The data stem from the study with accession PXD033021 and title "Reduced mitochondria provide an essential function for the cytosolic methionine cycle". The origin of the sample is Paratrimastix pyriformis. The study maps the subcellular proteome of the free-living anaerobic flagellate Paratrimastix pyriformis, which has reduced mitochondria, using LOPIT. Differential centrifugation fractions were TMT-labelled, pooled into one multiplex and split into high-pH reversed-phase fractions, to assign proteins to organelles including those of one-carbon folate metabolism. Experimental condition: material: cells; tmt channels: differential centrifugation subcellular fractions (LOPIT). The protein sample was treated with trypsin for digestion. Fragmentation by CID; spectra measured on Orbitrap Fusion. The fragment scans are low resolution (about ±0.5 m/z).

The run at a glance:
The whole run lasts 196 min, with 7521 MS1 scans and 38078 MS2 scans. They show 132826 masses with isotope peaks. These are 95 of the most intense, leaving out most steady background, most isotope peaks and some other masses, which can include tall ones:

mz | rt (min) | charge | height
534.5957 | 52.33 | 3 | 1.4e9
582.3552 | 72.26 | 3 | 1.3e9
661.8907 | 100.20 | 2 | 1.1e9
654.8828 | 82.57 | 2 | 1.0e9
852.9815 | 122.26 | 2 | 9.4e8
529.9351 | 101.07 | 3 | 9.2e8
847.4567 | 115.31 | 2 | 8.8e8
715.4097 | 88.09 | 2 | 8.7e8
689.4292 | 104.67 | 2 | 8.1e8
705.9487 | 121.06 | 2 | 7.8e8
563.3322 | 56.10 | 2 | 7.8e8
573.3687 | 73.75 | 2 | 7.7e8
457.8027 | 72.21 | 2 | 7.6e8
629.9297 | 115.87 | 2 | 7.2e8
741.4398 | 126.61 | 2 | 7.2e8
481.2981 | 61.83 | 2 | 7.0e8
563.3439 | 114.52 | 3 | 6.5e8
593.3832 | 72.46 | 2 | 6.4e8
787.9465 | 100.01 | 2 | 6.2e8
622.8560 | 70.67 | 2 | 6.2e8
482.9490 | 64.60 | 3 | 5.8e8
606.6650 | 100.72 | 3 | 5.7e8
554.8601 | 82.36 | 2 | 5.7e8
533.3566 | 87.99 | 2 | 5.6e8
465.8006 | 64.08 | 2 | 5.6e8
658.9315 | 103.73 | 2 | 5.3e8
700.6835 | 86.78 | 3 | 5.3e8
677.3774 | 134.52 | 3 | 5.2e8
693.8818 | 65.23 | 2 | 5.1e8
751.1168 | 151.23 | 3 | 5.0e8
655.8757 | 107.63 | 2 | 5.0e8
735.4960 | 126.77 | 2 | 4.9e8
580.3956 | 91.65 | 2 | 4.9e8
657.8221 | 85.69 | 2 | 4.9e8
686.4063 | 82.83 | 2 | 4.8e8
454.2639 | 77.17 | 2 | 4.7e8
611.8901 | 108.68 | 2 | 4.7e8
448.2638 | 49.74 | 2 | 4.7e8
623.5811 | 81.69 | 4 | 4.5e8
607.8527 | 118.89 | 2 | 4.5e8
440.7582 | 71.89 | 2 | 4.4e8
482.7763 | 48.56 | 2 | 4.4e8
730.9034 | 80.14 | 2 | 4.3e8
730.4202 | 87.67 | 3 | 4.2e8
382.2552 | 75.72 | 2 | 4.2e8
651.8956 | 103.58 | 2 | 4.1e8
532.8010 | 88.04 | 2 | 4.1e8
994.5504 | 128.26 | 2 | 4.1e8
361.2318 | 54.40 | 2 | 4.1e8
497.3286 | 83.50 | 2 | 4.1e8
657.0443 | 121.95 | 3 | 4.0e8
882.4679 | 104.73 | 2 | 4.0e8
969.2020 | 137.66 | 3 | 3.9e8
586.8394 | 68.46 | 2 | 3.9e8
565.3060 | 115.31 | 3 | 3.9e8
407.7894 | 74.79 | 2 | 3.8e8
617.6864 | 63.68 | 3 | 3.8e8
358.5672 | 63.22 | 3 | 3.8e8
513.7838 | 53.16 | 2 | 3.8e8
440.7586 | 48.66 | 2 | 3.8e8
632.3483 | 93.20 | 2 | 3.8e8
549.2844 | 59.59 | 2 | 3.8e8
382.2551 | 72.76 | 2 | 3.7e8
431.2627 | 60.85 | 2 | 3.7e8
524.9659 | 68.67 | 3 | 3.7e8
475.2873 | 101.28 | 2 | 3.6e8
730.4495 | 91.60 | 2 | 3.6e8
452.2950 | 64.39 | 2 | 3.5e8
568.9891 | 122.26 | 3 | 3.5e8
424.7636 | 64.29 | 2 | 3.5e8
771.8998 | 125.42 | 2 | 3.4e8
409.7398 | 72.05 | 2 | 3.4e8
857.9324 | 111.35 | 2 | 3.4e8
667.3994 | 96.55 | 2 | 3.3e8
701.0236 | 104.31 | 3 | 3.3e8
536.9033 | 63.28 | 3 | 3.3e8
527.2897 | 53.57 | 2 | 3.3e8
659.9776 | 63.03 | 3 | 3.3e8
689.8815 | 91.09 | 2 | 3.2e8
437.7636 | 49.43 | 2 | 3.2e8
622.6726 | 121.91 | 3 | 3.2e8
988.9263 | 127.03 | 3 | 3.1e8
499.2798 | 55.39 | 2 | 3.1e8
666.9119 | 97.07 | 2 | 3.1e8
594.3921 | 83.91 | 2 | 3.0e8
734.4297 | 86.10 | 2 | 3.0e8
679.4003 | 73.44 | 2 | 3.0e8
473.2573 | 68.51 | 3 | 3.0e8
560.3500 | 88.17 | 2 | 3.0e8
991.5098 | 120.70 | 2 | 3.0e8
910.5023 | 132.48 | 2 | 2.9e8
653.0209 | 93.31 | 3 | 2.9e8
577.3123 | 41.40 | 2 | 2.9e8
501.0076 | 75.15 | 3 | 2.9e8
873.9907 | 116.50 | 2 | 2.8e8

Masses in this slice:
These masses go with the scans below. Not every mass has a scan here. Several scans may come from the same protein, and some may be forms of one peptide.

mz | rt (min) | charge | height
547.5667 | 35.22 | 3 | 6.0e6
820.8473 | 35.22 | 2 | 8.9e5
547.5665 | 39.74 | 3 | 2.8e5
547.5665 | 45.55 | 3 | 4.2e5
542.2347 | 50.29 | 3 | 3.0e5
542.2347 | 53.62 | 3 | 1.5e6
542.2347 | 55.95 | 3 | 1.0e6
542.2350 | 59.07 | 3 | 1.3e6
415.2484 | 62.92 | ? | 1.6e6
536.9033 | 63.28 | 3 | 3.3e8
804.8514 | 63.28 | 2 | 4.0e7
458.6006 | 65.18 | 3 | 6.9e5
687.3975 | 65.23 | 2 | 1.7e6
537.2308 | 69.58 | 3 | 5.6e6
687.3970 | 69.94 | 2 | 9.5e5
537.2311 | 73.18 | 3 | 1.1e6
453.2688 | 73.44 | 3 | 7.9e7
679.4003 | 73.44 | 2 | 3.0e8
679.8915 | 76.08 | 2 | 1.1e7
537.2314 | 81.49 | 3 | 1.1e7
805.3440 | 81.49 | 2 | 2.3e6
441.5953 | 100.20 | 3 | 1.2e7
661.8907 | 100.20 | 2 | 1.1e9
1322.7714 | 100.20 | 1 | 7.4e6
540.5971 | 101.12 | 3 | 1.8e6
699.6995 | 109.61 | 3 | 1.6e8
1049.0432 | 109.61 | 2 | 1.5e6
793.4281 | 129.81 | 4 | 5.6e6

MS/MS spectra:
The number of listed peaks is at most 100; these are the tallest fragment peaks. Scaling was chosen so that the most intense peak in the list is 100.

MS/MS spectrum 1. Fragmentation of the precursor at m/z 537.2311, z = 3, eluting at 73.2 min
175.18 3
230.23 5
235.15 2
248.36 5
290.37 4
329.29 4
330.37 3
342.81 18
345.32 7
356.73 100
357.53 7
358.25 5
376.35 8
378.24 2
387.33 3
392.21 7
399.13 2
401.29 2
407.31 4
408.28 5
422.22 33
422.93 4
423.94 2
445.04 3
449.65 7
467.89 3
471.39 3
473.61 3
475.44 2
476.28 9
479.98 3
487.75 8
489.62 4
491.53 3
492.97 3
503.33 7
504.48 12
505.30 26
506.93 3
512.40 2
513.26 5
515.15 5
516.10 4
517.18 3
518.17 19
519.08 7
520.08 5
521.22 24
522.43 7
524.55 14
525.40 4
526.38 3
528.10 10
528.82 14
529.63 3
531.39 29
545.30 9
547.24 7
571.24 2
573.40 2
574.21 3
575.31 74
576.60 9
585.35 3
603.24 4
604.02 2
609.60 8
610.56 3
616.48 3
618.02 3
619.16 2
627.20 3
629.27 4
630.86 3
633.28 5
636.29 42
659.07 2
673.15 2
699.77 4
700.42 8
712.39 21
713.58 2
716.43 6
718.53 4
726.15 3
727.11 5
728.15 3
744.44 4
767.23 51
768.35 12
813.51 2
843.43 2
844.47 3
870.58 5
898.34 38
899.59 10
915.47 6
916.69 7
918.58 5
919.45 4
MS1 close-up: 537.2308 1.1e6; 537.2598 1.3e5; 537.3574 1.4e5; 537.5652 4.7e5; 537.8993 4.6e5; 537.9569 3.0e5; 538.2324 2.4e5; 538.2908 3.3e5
Candidates: {"[TMT6plex]-N[Deamidated]MVHMMDEC[Carbamidomethyl]GR": "99%"}
From: NAD(P) transhydrogenase, mitochondrial (PAPYR_8461, B0F474)
Identified fragments: b4^2 = 356.73, b3 = 575.31, y6 = 767.23, y5 = 636.29, y7 = 898.34, b5^2 = 422.22, precursor-18^3 = 531.39, y4 = 521.22, b4 = 712.39, y8^2 = 518.17, y6+i = 768.35, b2 = 476.28, b7^2 = 545.30, b6^2 = 487.75, b8^2 = 609.60, y3 = 392.21, y1 = 175.18, b5 = 843.43, b4+i = 713.58

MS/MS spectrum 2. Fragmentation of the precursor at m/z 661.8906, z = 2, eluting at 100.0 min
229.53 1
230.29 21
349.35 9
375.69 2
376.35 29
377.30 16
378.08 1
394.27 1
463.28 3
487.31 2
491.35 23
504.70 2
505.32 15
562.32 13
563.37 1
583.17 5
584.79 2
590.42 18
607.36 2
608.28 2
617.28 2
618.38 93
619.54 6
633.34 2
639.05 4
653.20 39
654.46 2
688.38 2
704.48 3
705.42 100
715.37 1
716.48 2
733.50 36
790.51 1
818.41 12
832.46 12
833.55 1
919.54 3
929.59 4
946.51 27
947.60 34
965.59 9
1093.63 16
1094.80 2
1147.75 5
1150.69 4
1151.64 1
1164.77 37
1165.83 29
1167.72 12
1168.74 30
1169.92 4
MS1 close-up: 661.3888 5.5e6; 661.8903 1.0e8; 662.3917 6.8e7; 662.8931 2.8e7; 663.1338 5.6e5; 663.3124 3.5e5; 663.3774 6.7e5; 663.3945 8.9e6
Candidates: {"[TMT6plex]-FNVDIEK[TMT6plex]": "99%"}
From: NAD(P) transhydrogenase, mitochondrial (PAPYR_8461, B0F474)
Identified fragments: b4 = 705.42, y3 = 618.38, precursor-18^2 = 653.20, y4 = 733.50, b6 = 947.60, y1 = 376.35, y6 = 946.51, b2 = 491.35, b3 = 590.42, b1 = 377.30, y2 = 505.32, a3 = 562.32, b5 = 818.41, y5 = 832.46, a1 = 349.35, y3+i = 619.54, a2 = 463.28, a6 = 919.54, b4-17 = 688.38, y5+i = 833.55

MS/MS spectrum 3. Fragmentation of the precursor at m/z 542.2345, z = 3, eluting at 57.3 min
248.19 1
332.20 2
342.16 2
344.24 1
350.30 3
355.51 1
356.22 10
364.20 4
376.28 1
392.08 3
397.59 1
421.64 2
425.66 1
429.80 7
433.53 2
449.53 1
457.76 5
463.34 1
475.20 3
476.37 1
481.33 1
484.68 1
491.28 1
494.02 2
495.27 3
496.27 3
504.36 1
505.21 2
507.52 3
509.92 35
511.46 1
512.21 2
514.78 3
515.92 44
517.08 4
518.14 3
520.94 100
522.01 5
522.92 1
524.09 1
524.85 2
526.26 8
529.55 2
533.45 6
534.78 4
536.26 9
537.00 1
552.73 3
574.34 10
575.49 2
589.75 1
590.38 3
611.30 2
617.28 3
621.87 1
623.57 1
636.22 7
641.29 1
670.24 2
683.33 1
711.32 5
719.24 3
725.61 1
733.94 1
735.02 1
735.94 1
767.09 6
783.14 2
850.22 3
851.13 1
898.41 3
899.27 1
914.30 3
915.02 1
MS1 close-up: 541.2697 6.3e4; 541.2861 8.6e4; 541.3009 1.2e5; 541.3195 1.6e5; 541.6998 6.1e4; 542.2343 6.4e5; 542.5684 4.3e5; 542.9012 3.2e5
Relative to scan 1, the neutral mass is about 15.01 Da heavier. Recurring here: scan 1's y3, y4, y5 and y6. Shifted by that mass, divided by the ion's charge: that scan's b5^2 to 429.80, b6^2 to 495.27, b7^2 to 552.73, b8^2 to 617.28.
Candidates: {"[TMT6plex]-NMVHM[Oxidation]MDEC[Carbamidomethyl]GR": "80%", "[TMT6plex]-NMVHMM[Oxidation]DEC[Carbamidomethyl]GR": "15%"}
Positional isomers that this scan does not fully resolve.
From: NAD(P) transhydrogenase, mitochondrial (PAPYR_8461, B0F474)
Identified fragments under the best match: y4 = 520.94, b4^2 = 356.22, b3 = 574.34, precursor-18^3 = 536.26, y8^2 = 526.26, b5^2 = 429.80, y5 = 636.22, y6 = 767.09, b4 = 711.32, y7^2 = 457.76, y4+i = 522.01, b7^2 = 552.73, y3 = 392.08, b6^2 = 495.27, b2 = 475.20, b8^2 = 617.28, y7 = 914.30, b3+i = 575.49, b2+i = 476.37

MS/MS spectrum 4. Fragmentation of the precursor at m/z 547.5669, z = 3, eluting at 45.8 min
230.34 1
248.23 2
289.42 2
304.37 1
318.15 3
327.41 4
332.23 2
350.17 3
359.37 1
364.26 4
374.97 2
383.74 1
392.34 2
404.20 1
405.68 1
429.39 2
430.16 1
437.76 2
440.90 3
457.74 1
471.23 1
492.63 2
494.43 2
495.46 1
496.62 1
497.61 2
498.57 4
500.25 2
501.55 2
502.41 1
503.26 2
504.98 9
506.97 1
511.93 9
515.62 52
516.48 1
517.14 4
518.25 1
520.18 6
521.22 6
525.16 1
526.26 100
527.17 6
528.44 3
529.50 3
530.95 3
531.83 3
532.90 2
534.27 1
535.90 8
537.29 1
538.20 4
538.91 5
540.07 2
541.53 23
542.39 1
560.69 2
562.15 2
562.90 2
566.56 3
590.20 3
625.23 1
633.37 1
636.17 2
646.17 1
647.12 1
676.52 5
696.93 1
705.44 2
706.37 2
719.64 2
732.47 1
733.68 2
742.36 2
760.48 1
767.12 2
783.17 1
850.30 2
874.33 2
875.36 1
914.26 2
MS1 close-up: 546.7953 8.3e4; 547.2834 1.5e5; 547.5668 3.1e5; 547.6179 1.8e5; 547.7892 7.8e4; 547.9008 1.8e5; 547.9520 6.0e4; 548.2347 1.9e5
Compared with scan 1, the neutral mass is about 31.01 Da heavier. Recurring here: that scan's y4 and y5. Moved by the same mass, divided by the ion's charge: scan 1's b7^2 to 560.69.
Candidates: {"[TMT6plex]-NM[Oxidation]VHM[Oxidation]MDEC[Carbamidomethyl]GR": "85%", "[TMT6plex]-NM[Oxidation]VHMM[Oxidation]DEC[Carbamidomethyl]GR": "15%"}
Positional isomers that this scan does not fully resolve.
From: NAD(P) transhydrogenase, mitochondrial (PAPYR_8461, B0F474)
Identified fragments under the best match: y8^2 = 526.26, precursor-18^3 = 541.53, y4 = 521.22, b4^2 = 364.26, b3 = 590.20, b7^2 = 560.69, y5 = 636.17, y7 = 914.26

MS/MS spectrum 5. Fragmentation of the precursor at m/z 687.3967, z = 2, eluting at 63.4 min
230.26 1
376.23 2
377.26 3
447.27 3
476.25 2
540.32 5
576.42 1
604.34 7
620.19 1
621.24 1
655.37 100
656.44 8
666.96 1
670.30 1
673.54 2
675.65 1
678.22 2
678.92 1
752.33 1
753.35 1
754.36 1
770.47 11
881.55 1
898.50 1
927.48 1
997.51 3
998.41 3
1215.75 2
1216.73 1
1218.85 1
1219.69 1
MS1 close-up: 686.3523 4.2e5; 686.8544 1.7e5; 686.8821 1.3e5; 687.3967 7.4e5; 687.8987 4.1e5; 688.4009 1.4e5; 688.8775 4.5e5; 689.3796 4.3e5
Candidates: {"[TMT6plex]-M[Oxidation]VQPPEAK[TMT6plex]": "99%"}
From: NAD(P) transhydrogenase, mitochondrial (PAPYR_8461, B0F474)
Identified fragments: y4-18 = 655.37, y5 = 770.47, b3 = 604.34, y7 = 997.51, b1 = 377.26, y2 = 447.27, b2 = 476.25, y1 = 376.23, b6 = 927.48

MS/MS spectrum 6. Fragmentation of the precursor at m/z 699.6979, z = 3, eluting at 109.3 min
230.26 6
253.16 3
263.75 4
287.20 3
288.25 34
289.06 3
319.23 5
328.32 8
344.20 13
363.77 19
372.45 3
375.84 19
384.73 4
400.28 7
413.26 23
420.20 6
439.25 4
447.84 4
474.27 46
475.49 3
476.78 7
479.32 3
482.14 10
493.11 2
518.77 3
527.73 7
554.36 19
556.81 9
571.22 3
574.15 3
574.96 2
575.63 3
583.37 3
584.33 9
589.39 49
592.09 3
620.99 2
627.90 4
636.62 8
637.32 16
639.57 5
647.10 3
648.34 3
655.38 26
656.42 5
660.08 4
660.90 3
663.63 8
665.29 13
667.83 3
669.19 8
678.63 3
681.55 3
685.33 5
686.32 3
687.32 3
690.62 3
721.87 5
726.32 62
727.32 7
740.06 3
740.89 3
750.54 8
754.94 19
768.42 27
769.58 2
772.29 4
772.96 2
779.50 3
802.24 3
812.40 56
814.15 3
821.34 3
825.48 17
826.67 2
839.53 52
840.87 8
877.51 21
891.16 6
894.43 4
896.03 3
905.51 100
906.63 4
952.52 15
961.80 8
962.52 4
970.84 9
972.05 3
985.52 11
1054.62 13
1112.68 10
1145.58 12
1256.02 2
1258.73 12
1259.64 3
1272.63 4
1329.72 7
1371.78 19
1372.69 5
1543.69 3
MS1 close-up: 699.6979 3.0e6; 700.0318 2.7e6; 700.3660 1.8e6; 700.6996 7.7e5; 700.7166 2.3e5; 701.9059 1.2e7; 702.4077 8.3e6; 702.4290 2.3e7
Candidates: {"[TMT6plex]-NPITIGC[Carbamidomethyl]C[Carbamidomethyl]IIHN[Deamidated]GELR": "99%"}
From: NAD(P) transhydrogenase, mitochondrial (PAPYR_8461, B0F474)
Identified fragments: b14^2 = 905.51, y6 = 726.32, b12^2 = 812.40, y7 = 839.53, y5 = 589.39, y4 = 474.27, y2 = 288.25, b5 = 768.42, b4 = 655.38, a2 = 413.26, y15^2 = 877.51, b3 = 554.36, b11^2 = 754.94, b10 = 1371.78, y6^2 = 363.77, b6 = 825.48, y8 = 952.52, b1 = 344.20, y11^2 = 665.29, b8 = 1145.58, b9 = 1258.73, b7 = 985.52, y9 = 1112.68, y9^2 = 556.81, b4^2 = 328.32, b5-18 = 750.54, y8^2 = 476.78, y11 = 1329.72, y6+i = 727.32, y7^2 = 420.20, y12^2 = 721.87, b10+i = 1372.69, b4+i = 656.42, y13^2 = 772.29, y10 = 1272.63, y13 = 1543.69, b9+i = 1259.64, b5+i = 769.58, b6+i = 826.67

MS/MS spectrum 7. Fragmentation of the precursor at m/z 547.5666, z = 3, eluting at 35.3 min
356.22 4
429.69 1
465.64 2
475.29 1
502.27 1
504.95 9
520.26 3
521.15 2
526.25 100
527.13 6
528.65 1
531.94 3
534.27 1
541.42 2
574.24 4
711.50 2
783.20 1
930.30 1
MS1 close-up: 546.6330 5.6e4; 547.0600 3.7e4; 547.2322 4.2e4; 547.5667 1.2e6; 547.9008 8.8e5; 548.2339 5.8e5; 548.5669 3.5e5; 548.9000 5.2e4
Candidates: {"[TMT6plex]-NMVHM[Oxidation]M[Oxidation]DEC[Carbamidomethyl]GR": "90%"}
From: NAD(P) transhydrogenase, mitochondrial (PAPYR_8461, B0F474)
Identified fragments: b3 = 574.24, b4^2 = 356.22, y6 = 783.20, y7 = 930.30

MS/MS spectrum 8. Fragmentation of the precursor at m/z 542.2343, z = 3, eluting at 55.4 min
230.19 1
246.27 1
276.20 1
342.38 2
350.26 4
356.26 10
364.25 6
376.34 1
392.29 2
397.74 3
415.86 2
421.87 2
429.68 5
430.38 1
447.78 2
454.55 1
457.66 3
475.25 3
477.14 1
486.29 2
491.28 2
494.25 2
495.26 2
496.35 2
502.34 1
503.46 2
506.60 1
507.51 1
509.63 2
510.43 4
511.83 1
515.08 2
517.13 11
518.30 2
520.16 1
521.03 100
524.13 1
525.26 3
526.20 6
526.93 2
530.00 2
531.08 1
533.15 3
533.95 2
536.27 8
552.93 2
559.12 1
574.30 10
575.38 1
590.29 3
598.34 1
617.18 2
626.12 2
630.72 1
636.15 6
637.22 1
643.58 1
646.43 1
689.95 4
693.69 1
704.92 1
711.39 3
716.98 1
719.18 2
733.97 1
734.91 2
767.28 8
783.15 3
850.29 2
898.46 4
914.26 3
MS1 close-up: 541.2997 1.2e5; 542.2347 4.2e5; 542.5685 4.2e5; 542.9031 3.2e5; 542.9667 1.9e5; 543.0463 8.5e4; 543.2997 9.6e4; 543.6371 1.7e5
Against scan 7, this peptide measures about 16.00 Da lighter. The peaks in common include scan 7's b3 and b4^2. Shifted by that mass: that scan's y6 to 767.28, y7 to 914.26.
Candidates: {"[TMT6plex]-NMVHM[Oxidation]MDEC[Carbamidomethyl]GR": "90%", "[TMT6plex]-NMVHMM[Oxidation]DEC[Carbamidomethyl]GR": "5%"}
Positional isomers that this scan does not fully resolve.
From: NAD(P) transhydrogenase, mitochondrial (PAPYR_8461, B0F474)
Identified fragments under the best match: y4 = 521.03, y8-18^2 = 517.13, b3 = 574.30, b4^2 = 356.26, y6 = 767.28, y5 = 636.15, y8^2 = 526.20, b5^2 = 429.68, b4 = 711.39, y7^2 = 457.66, b2 = 475.25, y7 = 914.26, b6^2 = 495.26, b7^2 = 552.93, b3+i = 575.38, y5+i = 637.22

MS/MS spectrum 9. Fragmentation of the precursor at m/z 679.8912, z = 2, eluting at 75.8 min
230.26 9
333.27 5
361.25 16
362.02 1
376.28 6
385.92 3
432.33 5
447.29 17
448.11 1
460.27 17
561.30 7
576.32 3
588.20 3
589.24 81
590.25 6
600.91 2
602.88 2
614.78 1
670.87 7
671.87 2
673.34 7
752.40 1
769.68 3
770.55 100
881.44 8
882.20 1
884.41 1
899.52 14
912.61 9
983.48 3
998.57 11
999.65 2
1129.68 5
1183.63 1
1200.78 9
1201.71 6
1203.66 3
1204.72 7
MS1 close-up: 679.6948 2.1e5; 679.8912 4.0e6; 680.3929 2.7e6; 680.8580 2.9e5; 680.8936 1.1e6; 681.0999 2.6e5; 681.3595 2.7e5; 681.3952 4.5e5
Compared with scan 5, the neutral mass is about 15.01 Da lighter. Shared peaks include scan 5's y1, y2 and y5. Moved by the same mass: scan 5's b3 to 589.24, b6 to 912.61.
Candidates: {"[TMT6plex]-MVQ[Deamidated]PPEAK[TMT6plex]": "99%"}
From: NAD(P) transhydrogenase, mitochondrial (PAPYR_8461, B0F474)
Identified fragments: y5 = 770.55, b3 = 589.24, b2 = 460.27, y2 = 447.29, b1 = 361.25, y6 = 899.52, y7 = 998.57, b6 = 912.61, y6-18 = 881.44, y4 = 673.34, precursor-18^2 = 670.87, a3 = 561.30, b3+i = 590.25, y1 = 376.28, a1 = 333.27, a2 = 432.33, y3 = 576.32, b7 = 983.48, y5^2 = 385.92, y7+i = 999.65, y2+i = 448.11, y5-18 = 752.40

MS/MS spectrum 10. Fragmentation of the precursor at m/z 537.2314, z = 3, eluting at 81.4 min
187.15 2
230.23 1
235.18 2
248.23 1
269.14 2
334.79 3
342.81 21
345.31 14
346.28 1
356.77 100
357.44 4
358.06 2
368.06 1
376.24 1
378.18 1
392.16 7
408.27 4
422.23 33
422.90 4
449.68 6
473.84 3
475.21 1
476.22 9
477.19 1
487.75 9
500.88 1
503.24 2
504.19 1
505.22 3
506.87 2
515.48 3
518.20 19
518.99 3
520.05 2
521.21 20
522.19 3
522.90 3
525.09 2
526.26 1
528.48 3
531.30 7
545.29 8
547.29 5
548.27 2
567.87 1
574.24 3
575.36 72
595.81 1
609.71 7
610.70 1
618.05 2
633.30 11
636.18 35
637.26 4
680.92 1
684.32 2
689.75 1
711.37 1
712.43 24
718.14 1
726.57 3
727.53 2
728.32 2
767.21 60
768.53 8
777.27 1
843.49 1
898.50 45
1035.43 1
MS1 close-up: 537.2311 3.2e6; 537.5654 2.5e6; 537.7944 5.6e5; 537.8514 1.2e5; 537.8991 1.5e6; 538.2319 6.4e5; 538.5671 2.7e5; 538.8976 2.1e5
The same precursor as scan 1, but 8 min later. The peaks in common include scan 1's b7^2, b8^2, y3, y4, y5, y6, y7 and y8^2.
Candidates: {"[TMT6plex]-N[Deamidated]MVHMMDEC[Carbamidomethyl]GR": "99%"}
From: NAD(P) transhydrogenase, mitochondrial (PAPYR_8461, B0F474)
Identified fragments: b4^2 = 356.77, b3 = 575.36, y6 = 767.21, y7 = 898.50, y5 = 636.18, b5^2 = 422.23, b4 = 712.43, y4 = 521.21, y8^2 = 518.20, b1 = 345.31, y10^2 = 633.30, b2 = 476.22, b6^2 = 487.75, b7^2 = 545.29, b8^2 = 609.71, y3 = 392.16, precursor-18^3 = 531.30, y7^2 = 449.68, a3 = 547.29, y5+i = 637.26, y4+i = 522.19, b2+i = 477.19

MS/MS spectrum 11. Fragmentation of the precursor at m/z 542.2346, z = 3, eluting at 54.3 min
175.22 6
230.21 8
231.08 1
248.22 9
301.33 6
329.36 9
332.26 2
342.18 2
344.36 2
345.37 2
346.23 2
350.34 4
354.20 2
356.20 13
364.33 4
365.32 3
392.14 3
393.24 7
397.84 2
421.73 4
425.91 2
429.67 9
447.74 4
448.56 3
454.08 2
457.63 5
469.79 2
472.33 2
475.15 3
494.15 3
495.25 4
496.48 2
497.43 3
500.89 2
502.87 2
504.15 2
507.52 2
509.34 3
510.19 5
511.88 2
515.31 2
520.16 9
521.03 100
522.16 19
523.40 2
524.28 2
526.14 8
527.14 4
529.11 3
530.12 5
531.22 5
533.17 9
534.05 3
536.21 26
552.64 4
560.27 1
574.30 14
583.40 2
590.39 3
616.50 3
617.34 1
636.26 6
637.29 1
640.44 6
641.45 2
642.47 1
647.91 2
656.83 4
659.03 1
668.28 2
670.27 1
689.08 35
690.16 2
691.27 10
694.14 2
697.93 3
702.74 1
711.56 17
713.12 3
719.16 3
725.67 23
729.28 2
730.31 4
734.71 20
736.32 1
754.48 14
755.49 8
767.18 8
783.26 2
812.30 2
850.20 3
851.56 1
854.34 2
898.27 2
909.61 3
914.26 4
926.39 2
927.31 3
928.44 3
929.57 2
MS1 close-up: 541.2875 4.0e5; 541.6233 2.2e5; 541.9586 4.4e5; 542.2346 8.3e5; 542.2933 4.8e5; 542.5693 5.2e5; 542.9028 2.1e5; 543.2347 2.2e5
The same precursor as scan 8. Recurring here: scan 8's b3, b4, b4^2, b5^2, y4, y5, y6 and y7.
Candidates: {"[TMT6plex]-NMVHM[Oxidation]MDEC[Carbamidomethyl]GR": "70%", "[TMT6plex]-NMVHMM[Oxidation]DEC[Carbamidomethyl]GR": "30%"}
Positional isomers that this scan does not fully resolve.
From: NAD(P) transhydrogenase, mitochondrial (PAPYR_8461, B0F474)
Identified fragments under the best match: y4 = 521.03, b9-17^2 = 689.08, precursor-18^3 = 536.21, b10^2 = 725.67, y4+i = 522.16, b4 = 711.56, b3 = 574.30, b4^2 = 356.20, b5^2 = 429.67, y6 = 767.18, y5 = 636.26, y1 = 175.22, y7 = 914.26, b2 = 475.15, y3 = 392.14, y5+i = 637.29

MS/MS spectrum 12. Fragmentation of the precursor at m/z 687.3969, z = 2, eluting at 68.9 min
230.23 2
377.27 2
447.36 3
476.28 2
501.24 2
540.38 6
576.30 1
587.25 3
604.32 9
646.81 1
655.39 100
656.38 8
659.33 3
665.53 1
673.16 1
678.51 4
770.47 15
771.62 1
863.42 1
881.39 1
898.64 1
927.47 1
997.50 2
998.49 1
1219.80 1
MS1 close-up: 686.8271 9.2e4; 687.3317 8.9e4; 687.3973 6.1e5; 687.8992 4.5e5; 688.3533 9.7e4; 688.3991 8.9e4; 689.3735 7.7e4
The same precursor as scan 5, but 6 min later. The peaks in common include scan 5's b1, b2, b3, b6, y2, y5 and y7.
Candidates: {"[TMT6plex]-M[Oxidation]VQPPEAK[TMT6plex]": "99%"}
From: NAD(P) transhydrogenase, mitochondrial (PAPYR_8461, B0F474)
Identified fragments: y4-18 = 655.39, y5 = 770.47, b3 = 604.32, precursor-18^2 = 678.51, y2 = 447.36, b3-17 = 587.25, b1 = 377.27, y7 = 997.50, b2 = 476.28, y5+i = 771.62, b6 = 927.47

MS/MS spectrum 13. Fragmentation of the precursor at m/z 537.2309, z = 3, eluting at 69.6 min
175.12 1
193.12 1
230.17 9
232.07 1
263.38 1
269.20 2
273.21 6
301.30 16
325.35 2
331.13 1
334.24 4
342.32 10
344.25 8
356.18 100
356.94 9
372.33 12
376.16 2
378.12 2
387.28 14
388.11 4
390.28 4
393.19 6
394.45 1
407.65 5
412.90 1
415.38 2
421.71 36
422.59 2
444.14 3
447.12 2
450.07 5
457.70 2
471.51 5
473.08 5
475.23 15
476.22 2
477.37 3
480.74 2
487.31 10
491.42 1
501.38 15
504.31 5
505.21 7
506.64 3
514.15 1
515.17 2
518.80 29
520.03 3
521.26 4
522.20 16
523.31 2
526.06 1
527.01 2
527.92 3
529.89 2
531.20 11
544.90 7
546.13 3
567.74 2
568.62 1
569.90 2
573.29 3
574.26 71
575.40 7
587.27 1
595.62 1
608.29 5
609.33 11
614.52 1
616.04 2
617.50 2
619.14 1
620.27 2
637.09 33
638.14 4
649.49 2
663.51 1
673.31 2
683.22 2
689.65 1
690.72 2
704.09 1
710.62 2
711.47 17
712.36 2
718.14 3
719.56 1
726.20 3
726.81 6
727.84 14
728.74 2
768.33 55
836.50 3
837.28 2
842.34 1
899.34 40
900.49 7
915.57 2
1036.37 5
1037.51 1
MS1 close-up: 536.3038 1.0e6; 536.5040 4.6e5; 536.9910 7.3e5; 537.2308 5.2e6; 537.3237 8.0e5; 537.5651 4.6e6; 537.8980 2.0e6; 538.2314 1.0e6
Candidates: unidentified

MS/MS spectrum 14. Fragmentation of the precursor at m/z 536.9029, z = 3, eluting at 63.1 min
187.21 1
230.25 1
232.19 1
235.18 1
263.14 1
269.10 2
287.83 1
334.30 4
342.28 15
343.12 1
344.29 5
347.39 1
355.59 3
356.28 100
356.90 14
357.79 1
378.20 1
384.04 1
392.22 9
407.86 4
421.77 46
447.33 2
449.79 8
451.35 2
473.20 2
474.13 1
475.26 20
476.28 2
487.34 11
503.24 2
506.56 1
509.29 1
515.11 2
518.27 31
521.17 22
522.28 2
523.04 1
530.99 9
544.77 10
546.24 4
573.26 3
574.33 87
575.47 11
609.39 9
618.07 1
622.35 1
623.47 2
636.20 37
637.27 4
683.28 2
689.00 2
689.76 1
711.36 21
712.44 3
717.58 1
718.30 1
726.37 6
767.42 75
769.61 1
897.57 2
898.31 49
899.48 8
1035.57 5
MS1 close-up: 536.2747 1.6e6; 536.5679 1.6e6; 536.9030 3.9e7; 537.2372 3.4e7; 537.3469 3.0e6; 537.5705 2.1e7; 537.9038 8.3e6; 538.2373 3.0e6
Relative to scan 1, this peptide measures about 0.98 Da lighter. Shared peaks include that scan's b6^2, b8^2, y3, y4, y5, y6, y7 and y8^2.
Candidates: {"[TMT6plex]-NMVHMMDEC[Carbamidomethyl]GR": "99%"}
From: NAD(P) transhydrogenase, mitochondrial (PAPYR_8461, B0F474)
Identified fragments: b4^2 = 356.28, b3 = 574.33, y6 = 767.42, y7 = 898.31, b5^2 = 421.77, y5 = 636.20, y8^2 = 518.27, y4 = 521.17, b4 = 711.36, b2 = 475.26, b3+i = 575.47, b6^2 = 487.34, b7^2 = 544.77, b8^2 = 609.39, y3 = 392.22, precursor-18^3 = 530.99, y7+i = 899.48, y7^2 = 449.79, y8 = 1035.57, b1 = 344.29, y5+i = 637.27, a3 = 546.24, b4+i = 712.44, y4-18 = 503.24, y4+i = 522.28, b2+i = 476.28

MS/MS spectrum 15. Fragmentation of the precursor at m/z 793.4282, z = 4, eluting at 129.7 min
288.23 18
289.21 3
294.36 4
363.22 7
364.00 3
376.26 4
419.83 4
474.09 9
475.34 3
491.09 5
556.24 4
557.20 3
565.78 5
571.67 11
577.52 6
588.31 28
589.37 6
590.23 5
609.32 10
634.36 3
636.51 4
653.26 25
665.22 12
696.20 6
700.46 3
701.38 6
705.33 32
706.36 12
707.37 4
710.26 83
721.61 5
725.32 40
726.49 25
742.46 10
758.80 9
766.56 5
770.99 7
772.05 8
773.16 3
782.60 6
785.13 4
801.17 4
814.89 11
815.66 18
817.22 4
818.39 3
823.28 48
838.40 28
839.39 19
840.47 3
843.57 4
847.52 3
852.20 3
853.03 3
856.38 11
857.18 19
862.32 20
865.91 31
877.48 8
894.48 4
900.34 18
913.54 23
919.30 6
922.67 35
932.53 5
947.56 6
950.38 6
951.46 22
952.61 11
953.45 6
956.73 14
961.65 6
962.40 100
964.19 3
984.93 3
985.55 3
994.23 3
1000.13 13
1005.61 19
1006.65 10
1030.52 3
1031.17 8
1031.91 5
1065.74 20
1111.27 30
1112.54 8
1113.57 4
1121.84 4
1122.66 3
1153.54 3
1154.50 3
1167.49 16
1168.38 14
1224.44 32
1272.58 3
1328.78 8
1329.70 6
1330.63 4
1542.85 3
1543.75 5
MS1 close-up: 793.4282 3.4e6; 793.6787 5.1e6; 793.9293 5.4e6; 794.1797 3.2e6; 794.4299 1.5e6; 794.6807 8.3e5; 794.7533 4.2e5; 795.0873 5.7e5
Against scan 6, this peptide measures about 1073.61 Da heavier. The peaks in common include that scan's y2, y11^2 and y13^2.
Candidates: {"[TMT6plex]-FNVDIEK[TMT6plex]NPITIGC[Carbamidomethyl]C[Carbamidomethyl]IIHNGELR": "99%"}
From: NAD(P) transhydrogenase, mitochondrial (PAPYR_8461, B0F474)
Identified fragments: b8^2 = 710.26, y6 = 725.32, b4 = 705.33, b11^2 = 865.91, y5 = 588.31, y7 = 838.40, y8 = 951.46, y7+i = 839.39, y2 = 288.23, b16^2 = 1167.49, y11^2 = 665.22, b4+i = 706.36, b10^2 = 814.89, y8+i = 952.61, y13^2 = 772.05, y17^2 = 1112.54, y6^2 = 363.22, y5+i = 589.37, b6 = 947.56, y9^2 = 556.24, b14^2 = 1030.52, y13 = 1542.85

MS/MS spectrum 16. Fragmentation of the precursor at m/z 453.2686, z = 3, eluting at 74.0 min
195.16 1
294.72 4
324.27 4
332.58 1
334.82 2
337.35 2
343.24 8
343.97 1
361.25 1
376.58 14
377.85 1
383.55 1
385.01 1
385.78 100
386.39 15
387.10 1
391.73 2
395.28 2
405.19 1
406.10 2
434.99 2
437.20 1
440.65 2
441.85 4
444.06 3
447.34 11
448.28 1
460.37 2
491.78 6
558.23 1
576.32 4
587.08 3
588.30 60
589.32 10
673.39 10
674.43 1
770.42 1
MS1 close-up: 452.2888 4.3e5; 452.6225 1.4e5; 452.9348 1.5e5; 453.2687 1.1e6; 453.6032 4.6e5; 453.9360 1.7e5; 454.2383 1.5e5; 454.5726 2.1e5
Compared with scan 9, this peptide measures about 0.98 Da lighter. Recurring here: that scan's y2, y3, y4 and y5^2.
Candidates: {"[TMT6plex]-MVQPPEAK[TMT6plex]": "99%"}
From: NAD(P) transhydrogenase, mitochondrial (PAPYR_8461, B0F474)
Identified fragments: y5^2 = 385.78, b3 = 588.30, y2 = 447.34, b3+i = 589.32, y4 = 673.39, b4^2 = 343.24, b7^2 = 491.78, b3^2 = 294.72, y3 = 576.32, b5^2 = 391.73, y2+i = 448.28, y4+i = 674.43

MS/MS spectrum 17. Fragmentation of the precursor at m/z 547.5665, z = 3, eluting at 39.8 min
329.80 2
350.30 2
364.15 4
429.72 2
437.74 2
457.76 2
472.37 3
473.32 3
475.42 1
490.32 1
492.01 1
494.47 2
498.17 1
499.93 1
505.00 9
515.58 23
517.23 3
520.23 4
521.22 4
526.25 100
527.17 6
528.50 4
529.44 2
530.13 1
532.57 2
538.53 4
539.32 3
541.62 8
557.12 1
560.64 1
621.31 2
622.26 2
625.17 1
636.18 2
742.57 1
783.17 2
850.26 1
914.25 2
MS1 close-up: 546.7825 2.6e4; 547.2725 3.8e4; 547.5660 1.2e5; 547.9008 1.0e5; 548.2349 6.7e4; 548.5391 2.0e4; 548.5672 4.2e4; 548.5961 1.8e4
The same precursor as scan 4, but 6 min earlier. A modification may sit on another residue here, which would move the fragments between the two sites. Shared peaks include that scan's b4^2, y4 and y8^2.
Candidates: {"[TMT6plex]-NM[Oxidation]VHMM[Oxidation]DEC[Carbamidomethyl]GR": "75%", "[TMT6plex]-NM[Oxidation]VHM[Oxidation]MDEC[Carbamidomethyl]GR": "20%"}
Positional isomers that this scan does not fully resolve.
From: NAD(P) transhydrogenase, mitochondrial (PAPYR_8461, B0F474)
Identified fragments under the best match: y8^2 = 526.25, precursor-18^3 = 541.62, y4 = 521.22, b4^2 = 364.15, y8-18^2 = 517.23

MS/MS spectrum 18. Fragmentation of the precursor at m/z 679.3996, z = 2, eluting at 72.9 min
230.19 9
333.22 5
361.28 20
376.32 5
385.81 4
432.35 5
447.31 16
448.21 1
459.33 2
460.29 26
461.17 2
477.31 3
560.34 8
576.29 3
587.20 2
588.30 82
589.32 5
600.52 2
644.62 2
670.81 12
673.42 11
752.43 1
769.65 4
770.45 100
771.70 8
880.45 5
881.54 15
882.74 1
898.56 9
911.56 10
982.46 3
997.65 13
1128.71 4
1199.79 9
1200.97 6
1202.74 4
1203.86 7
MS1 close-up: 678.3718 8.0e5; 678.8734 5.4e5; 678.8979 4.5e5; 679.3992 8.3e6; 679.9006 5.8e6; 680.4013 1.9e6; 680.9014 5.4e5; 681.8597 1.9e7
The same neutral mass as scan 16, at another charge. The peaks in common include that scan's b3, y2, y3, y4 and y5^2.
Candidates: {"[TMT6plex]-MVQPPEAK[TMT6plex]": "99%"}
From: NAD(P) transhydrogenase, mitochondrial (PAPYR_8461, B0F474)
Identified fragments: y5 = 770.45, b3 = 588.30, b2 = 460.29, b1 = 361.28, y2 = 447.31, y6-17 = 881.54, y7 = 997.65, y4 = 673.42, b6 = 911.56, y6 = 898.56, a3 = 560.34, b3+i = 589.32, y1 = 376.32, a1 = 333.22, y6-18 = 880.45, a2 = 432.35, y5^2 = 385.81, y3 = 576.29, b7 = 982.46, b2+i = 461.17, y5-18 = 752.43, y2+i = 448.21

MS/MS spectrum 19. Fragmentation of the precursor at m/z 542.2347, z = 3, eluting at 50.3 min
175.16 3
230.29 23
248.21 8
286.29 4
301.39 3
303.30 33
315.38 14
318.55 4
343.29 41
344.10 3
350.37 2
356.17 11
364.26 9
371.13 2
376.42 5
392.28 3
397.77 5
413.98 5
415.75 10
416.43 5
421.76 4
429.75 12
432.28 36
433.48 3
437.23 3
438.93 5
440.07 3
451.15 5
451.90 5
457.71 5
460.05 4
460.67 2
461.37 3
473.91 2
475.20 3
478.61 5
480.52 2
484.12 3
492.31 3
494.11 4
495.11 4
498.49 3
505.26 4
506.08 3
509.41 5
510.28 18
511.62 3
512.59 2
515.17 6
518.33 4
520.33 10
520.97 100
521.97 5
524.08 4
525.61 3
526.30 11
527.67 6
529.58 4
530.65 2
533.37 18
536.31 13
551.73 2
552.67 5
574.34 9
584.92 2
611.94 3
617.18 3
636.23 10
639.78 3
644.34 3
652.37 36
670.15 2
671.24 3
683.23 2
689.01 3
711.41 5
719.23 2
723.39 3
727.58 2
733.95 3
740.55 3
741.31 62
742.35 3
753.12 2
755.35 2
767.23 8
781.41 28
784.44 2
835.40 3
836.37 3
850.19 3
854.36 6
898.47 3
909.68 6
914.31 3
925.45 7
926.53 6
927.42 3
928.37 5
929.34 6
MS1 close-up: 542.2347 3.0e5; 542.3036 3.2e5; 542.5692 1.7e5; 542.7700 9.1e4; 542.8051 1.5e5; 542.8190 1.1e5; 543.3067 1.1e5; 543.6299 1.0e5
Same precursor as scan 8, but 5 min earlier. Recurring here: scan 8's b4, b4^2, b5^2, y4, y5, y6, y7 and y8^2.
Candidates: {"[TMT6plex]-NMVHM[Oxidation]MDEC[Carbamidomethyl]GR": "95%"}
From: NAD(P) transhydrogenase, mitochondrial (PAPYR_8461, B0F474)
Identified fragments: y4 = 520.97, precursor-18^3 = 536.31, b5^2 = 429.75, y8^2 = 526.30, b4^2 = 356.17, y5 = 636.23, b3 = 574.34, y6 = 767.23, y4+i = 521.97, b4 = 711.41, b2 = 475.20, y1 = 175.16, y7 = 914.31

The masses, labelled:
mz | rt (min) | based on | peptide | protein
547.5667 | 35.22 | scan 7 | [TMT6plex]-NMVHM[Oxidation]M[Oxidation]DEC[Carbamidomethyl]GR | NAD(P) transhydrogenase, mitochondrial (B0F474)
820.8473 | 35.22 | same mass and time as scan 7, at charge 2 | [TMT6plex]-NMVHM[Oxidation]M[Oxidation]DEC[Carbamidomethyl]GR | NAD(P) transhydrogenase, mitochondrial (B0F474)
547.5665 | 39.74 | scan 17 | [TMT6plex]-NM[Oxidation]VHMM[Oxidation]DEC[Carbamidomethyl]GR (site uncertain) | NAD(P) transhydrogenase, mitochondrial (B0F474)
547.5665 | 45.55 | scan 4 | [TMT6plex]-NM[Oxidation]VHM[Oxidation]MDEC[Carbamidomethyl]GR (site uncertain) | NAD(P) transhydrogenase, mitochondrial (B0F474)
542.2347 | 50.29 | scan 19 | [TMT6plex]-NMVHM[Oxidation]MDEC[Carbamidomethyl]GR | NAD(P) transhydrogenase, mitochondrial (B0F474)
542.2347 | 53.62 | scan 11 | [TMT6plex]-NMVHM[Oxidation]MDEC[Carbamidomethyl]GR (site uncertain) | NAD(P) transhydrogenase, mitochondrial (B0F474)
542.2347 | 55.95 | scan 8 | [TMT6plex]-NMVHM[Oxidation]MDEC[Carbamidomethyl]GR (site uncertain) | NAD(P) transhydrogenase, mitochondrial (B0F474)
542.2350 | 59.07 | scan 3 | [TMT6plex]-NMVHM[Oxidation]MDEC[Carbamidomethyl]GR (site uncertain) | NAD(P) transhydrogenase, mitochondrial (B0F474)
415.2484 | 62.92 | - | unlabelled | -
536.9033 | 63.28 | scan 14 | [TMT6plex]-NMVHMMDEC[Carbamidomethyl]GR | NAD(P) transhydrogenase, mitochondrial (B0F474)
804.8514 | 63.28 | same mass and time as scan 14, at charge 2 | [TMT6plex]-NMVHMMDEC[Carbamidomethyl]GR | NAD(P) transhydrogenase, mitochondrial (B0F474)
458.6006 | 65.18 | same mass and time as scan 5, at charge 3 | [TMT6plex]-M[Oxidation]VQPPEAK[TMT6plex] | NAD(P) transhydrogenase, mitochondrial (B0F474)
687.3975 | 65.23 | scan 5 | [TMT6plex]-M[Oxidation]VQPPEAK[TMT6plex] | NAD(P) transhydrogenase, mitochondrial (B0F474)
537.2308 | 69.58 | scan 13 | unlabelled | -
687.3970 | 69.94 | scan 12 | [TMT6plex]-M[Oxidation]VQPPEAK[TMT6plex] | NAD(P) transhydrogenase, mitochondrial (B0F474)
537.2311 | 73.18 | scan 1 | [TMT6plex]-N[Deamidated]MVHMMDEC[Carbamidomethyl]GR | NAD(P) transhydrogenase, mitochondrial (B0F474)
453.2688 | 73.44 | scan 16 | [TMT6plex]-MVQPPEAK[TMT6plex] | NAD(P) transhydrogenase, mitochondrial (B0F474)
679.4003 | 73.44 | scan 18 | [TMT6plex]-MVQPPEAK[TMT6plex] | NAD(P) transhydrogenase, mitochondrial (B0F474)
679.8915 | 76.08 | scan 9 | [TMT6plex]-MVQ[Deamidated]PPEAK[TMT6plex] | NAD(P) transhydrogenase, mitochondrial (B0F474)
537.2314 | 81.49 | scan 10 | [TMT6plex]-N[Deamidated]MVHMMDEC[Carbamidomethyl]GR | NAD(P) transhydrogenase, mitochondrial (B0F474)
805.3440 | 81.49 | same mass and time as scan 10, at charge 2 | [TMT6plex]-N[Deamidated]MVHMMDEC[Carbamidomethyl]GR | NAD(P) transhydrogenase, mitochondrial (B0F474)
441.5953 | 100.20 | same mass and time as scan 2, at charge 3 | [TMT6plex]-FNVDIEK[TMT6plex] | NAD(P) transhydrogenase, mitochondrial (B0F474)
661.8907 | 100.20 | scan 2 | [TMT6plex]-FNVDIEK[TMT6plex] | NAD(P) transhydrogenase, mitochondrial (B0F474)
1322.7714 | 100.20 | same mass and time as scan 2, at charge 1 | [TMT6plex]-FNVDIEK[TMT6plex] | NAD(P) transhydrogenase, mitochondrial (B0F474)
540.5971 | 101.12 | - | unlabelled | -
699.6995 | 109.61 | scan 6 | [TMT6plex]-NPITIGC[Carbamidomethyl]C[Carbamidomethyl]IIHN[Deamidated]GELR | NAD(P) transhydrogenase, mitochondrial (B0F474)
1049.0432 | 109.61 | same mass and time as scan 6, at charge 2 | [TMT6plex]-NPITIGC[Carbamidomethyl]C[Carbamidomethyl]IIHN[Deamidated]GELR | NAD(P) transhydrogenase, mitochondrial (B0F474)
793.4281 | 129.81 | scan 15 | [TMT6plex]-FNVDIEK[TMT6plex]NPITIGC[Carbamidomethyl]C[Carbamidomethyl]IIHNGELR | NAD(P) transhydrogenase, mitochondrial (B0F474)

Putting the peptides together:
- Scans 1, 2, 3, 4, 5, 6, 7, 8, 9, 10, 11, 12, 14, 15, 16, 17, 18 and 19: 5 peptides of NAD(P) transhydrogenase, mitochondrial (PAPYR_8461, B0F474). These scans cover residues 871-881, 885-907 and 914-921 of its 1151 residues.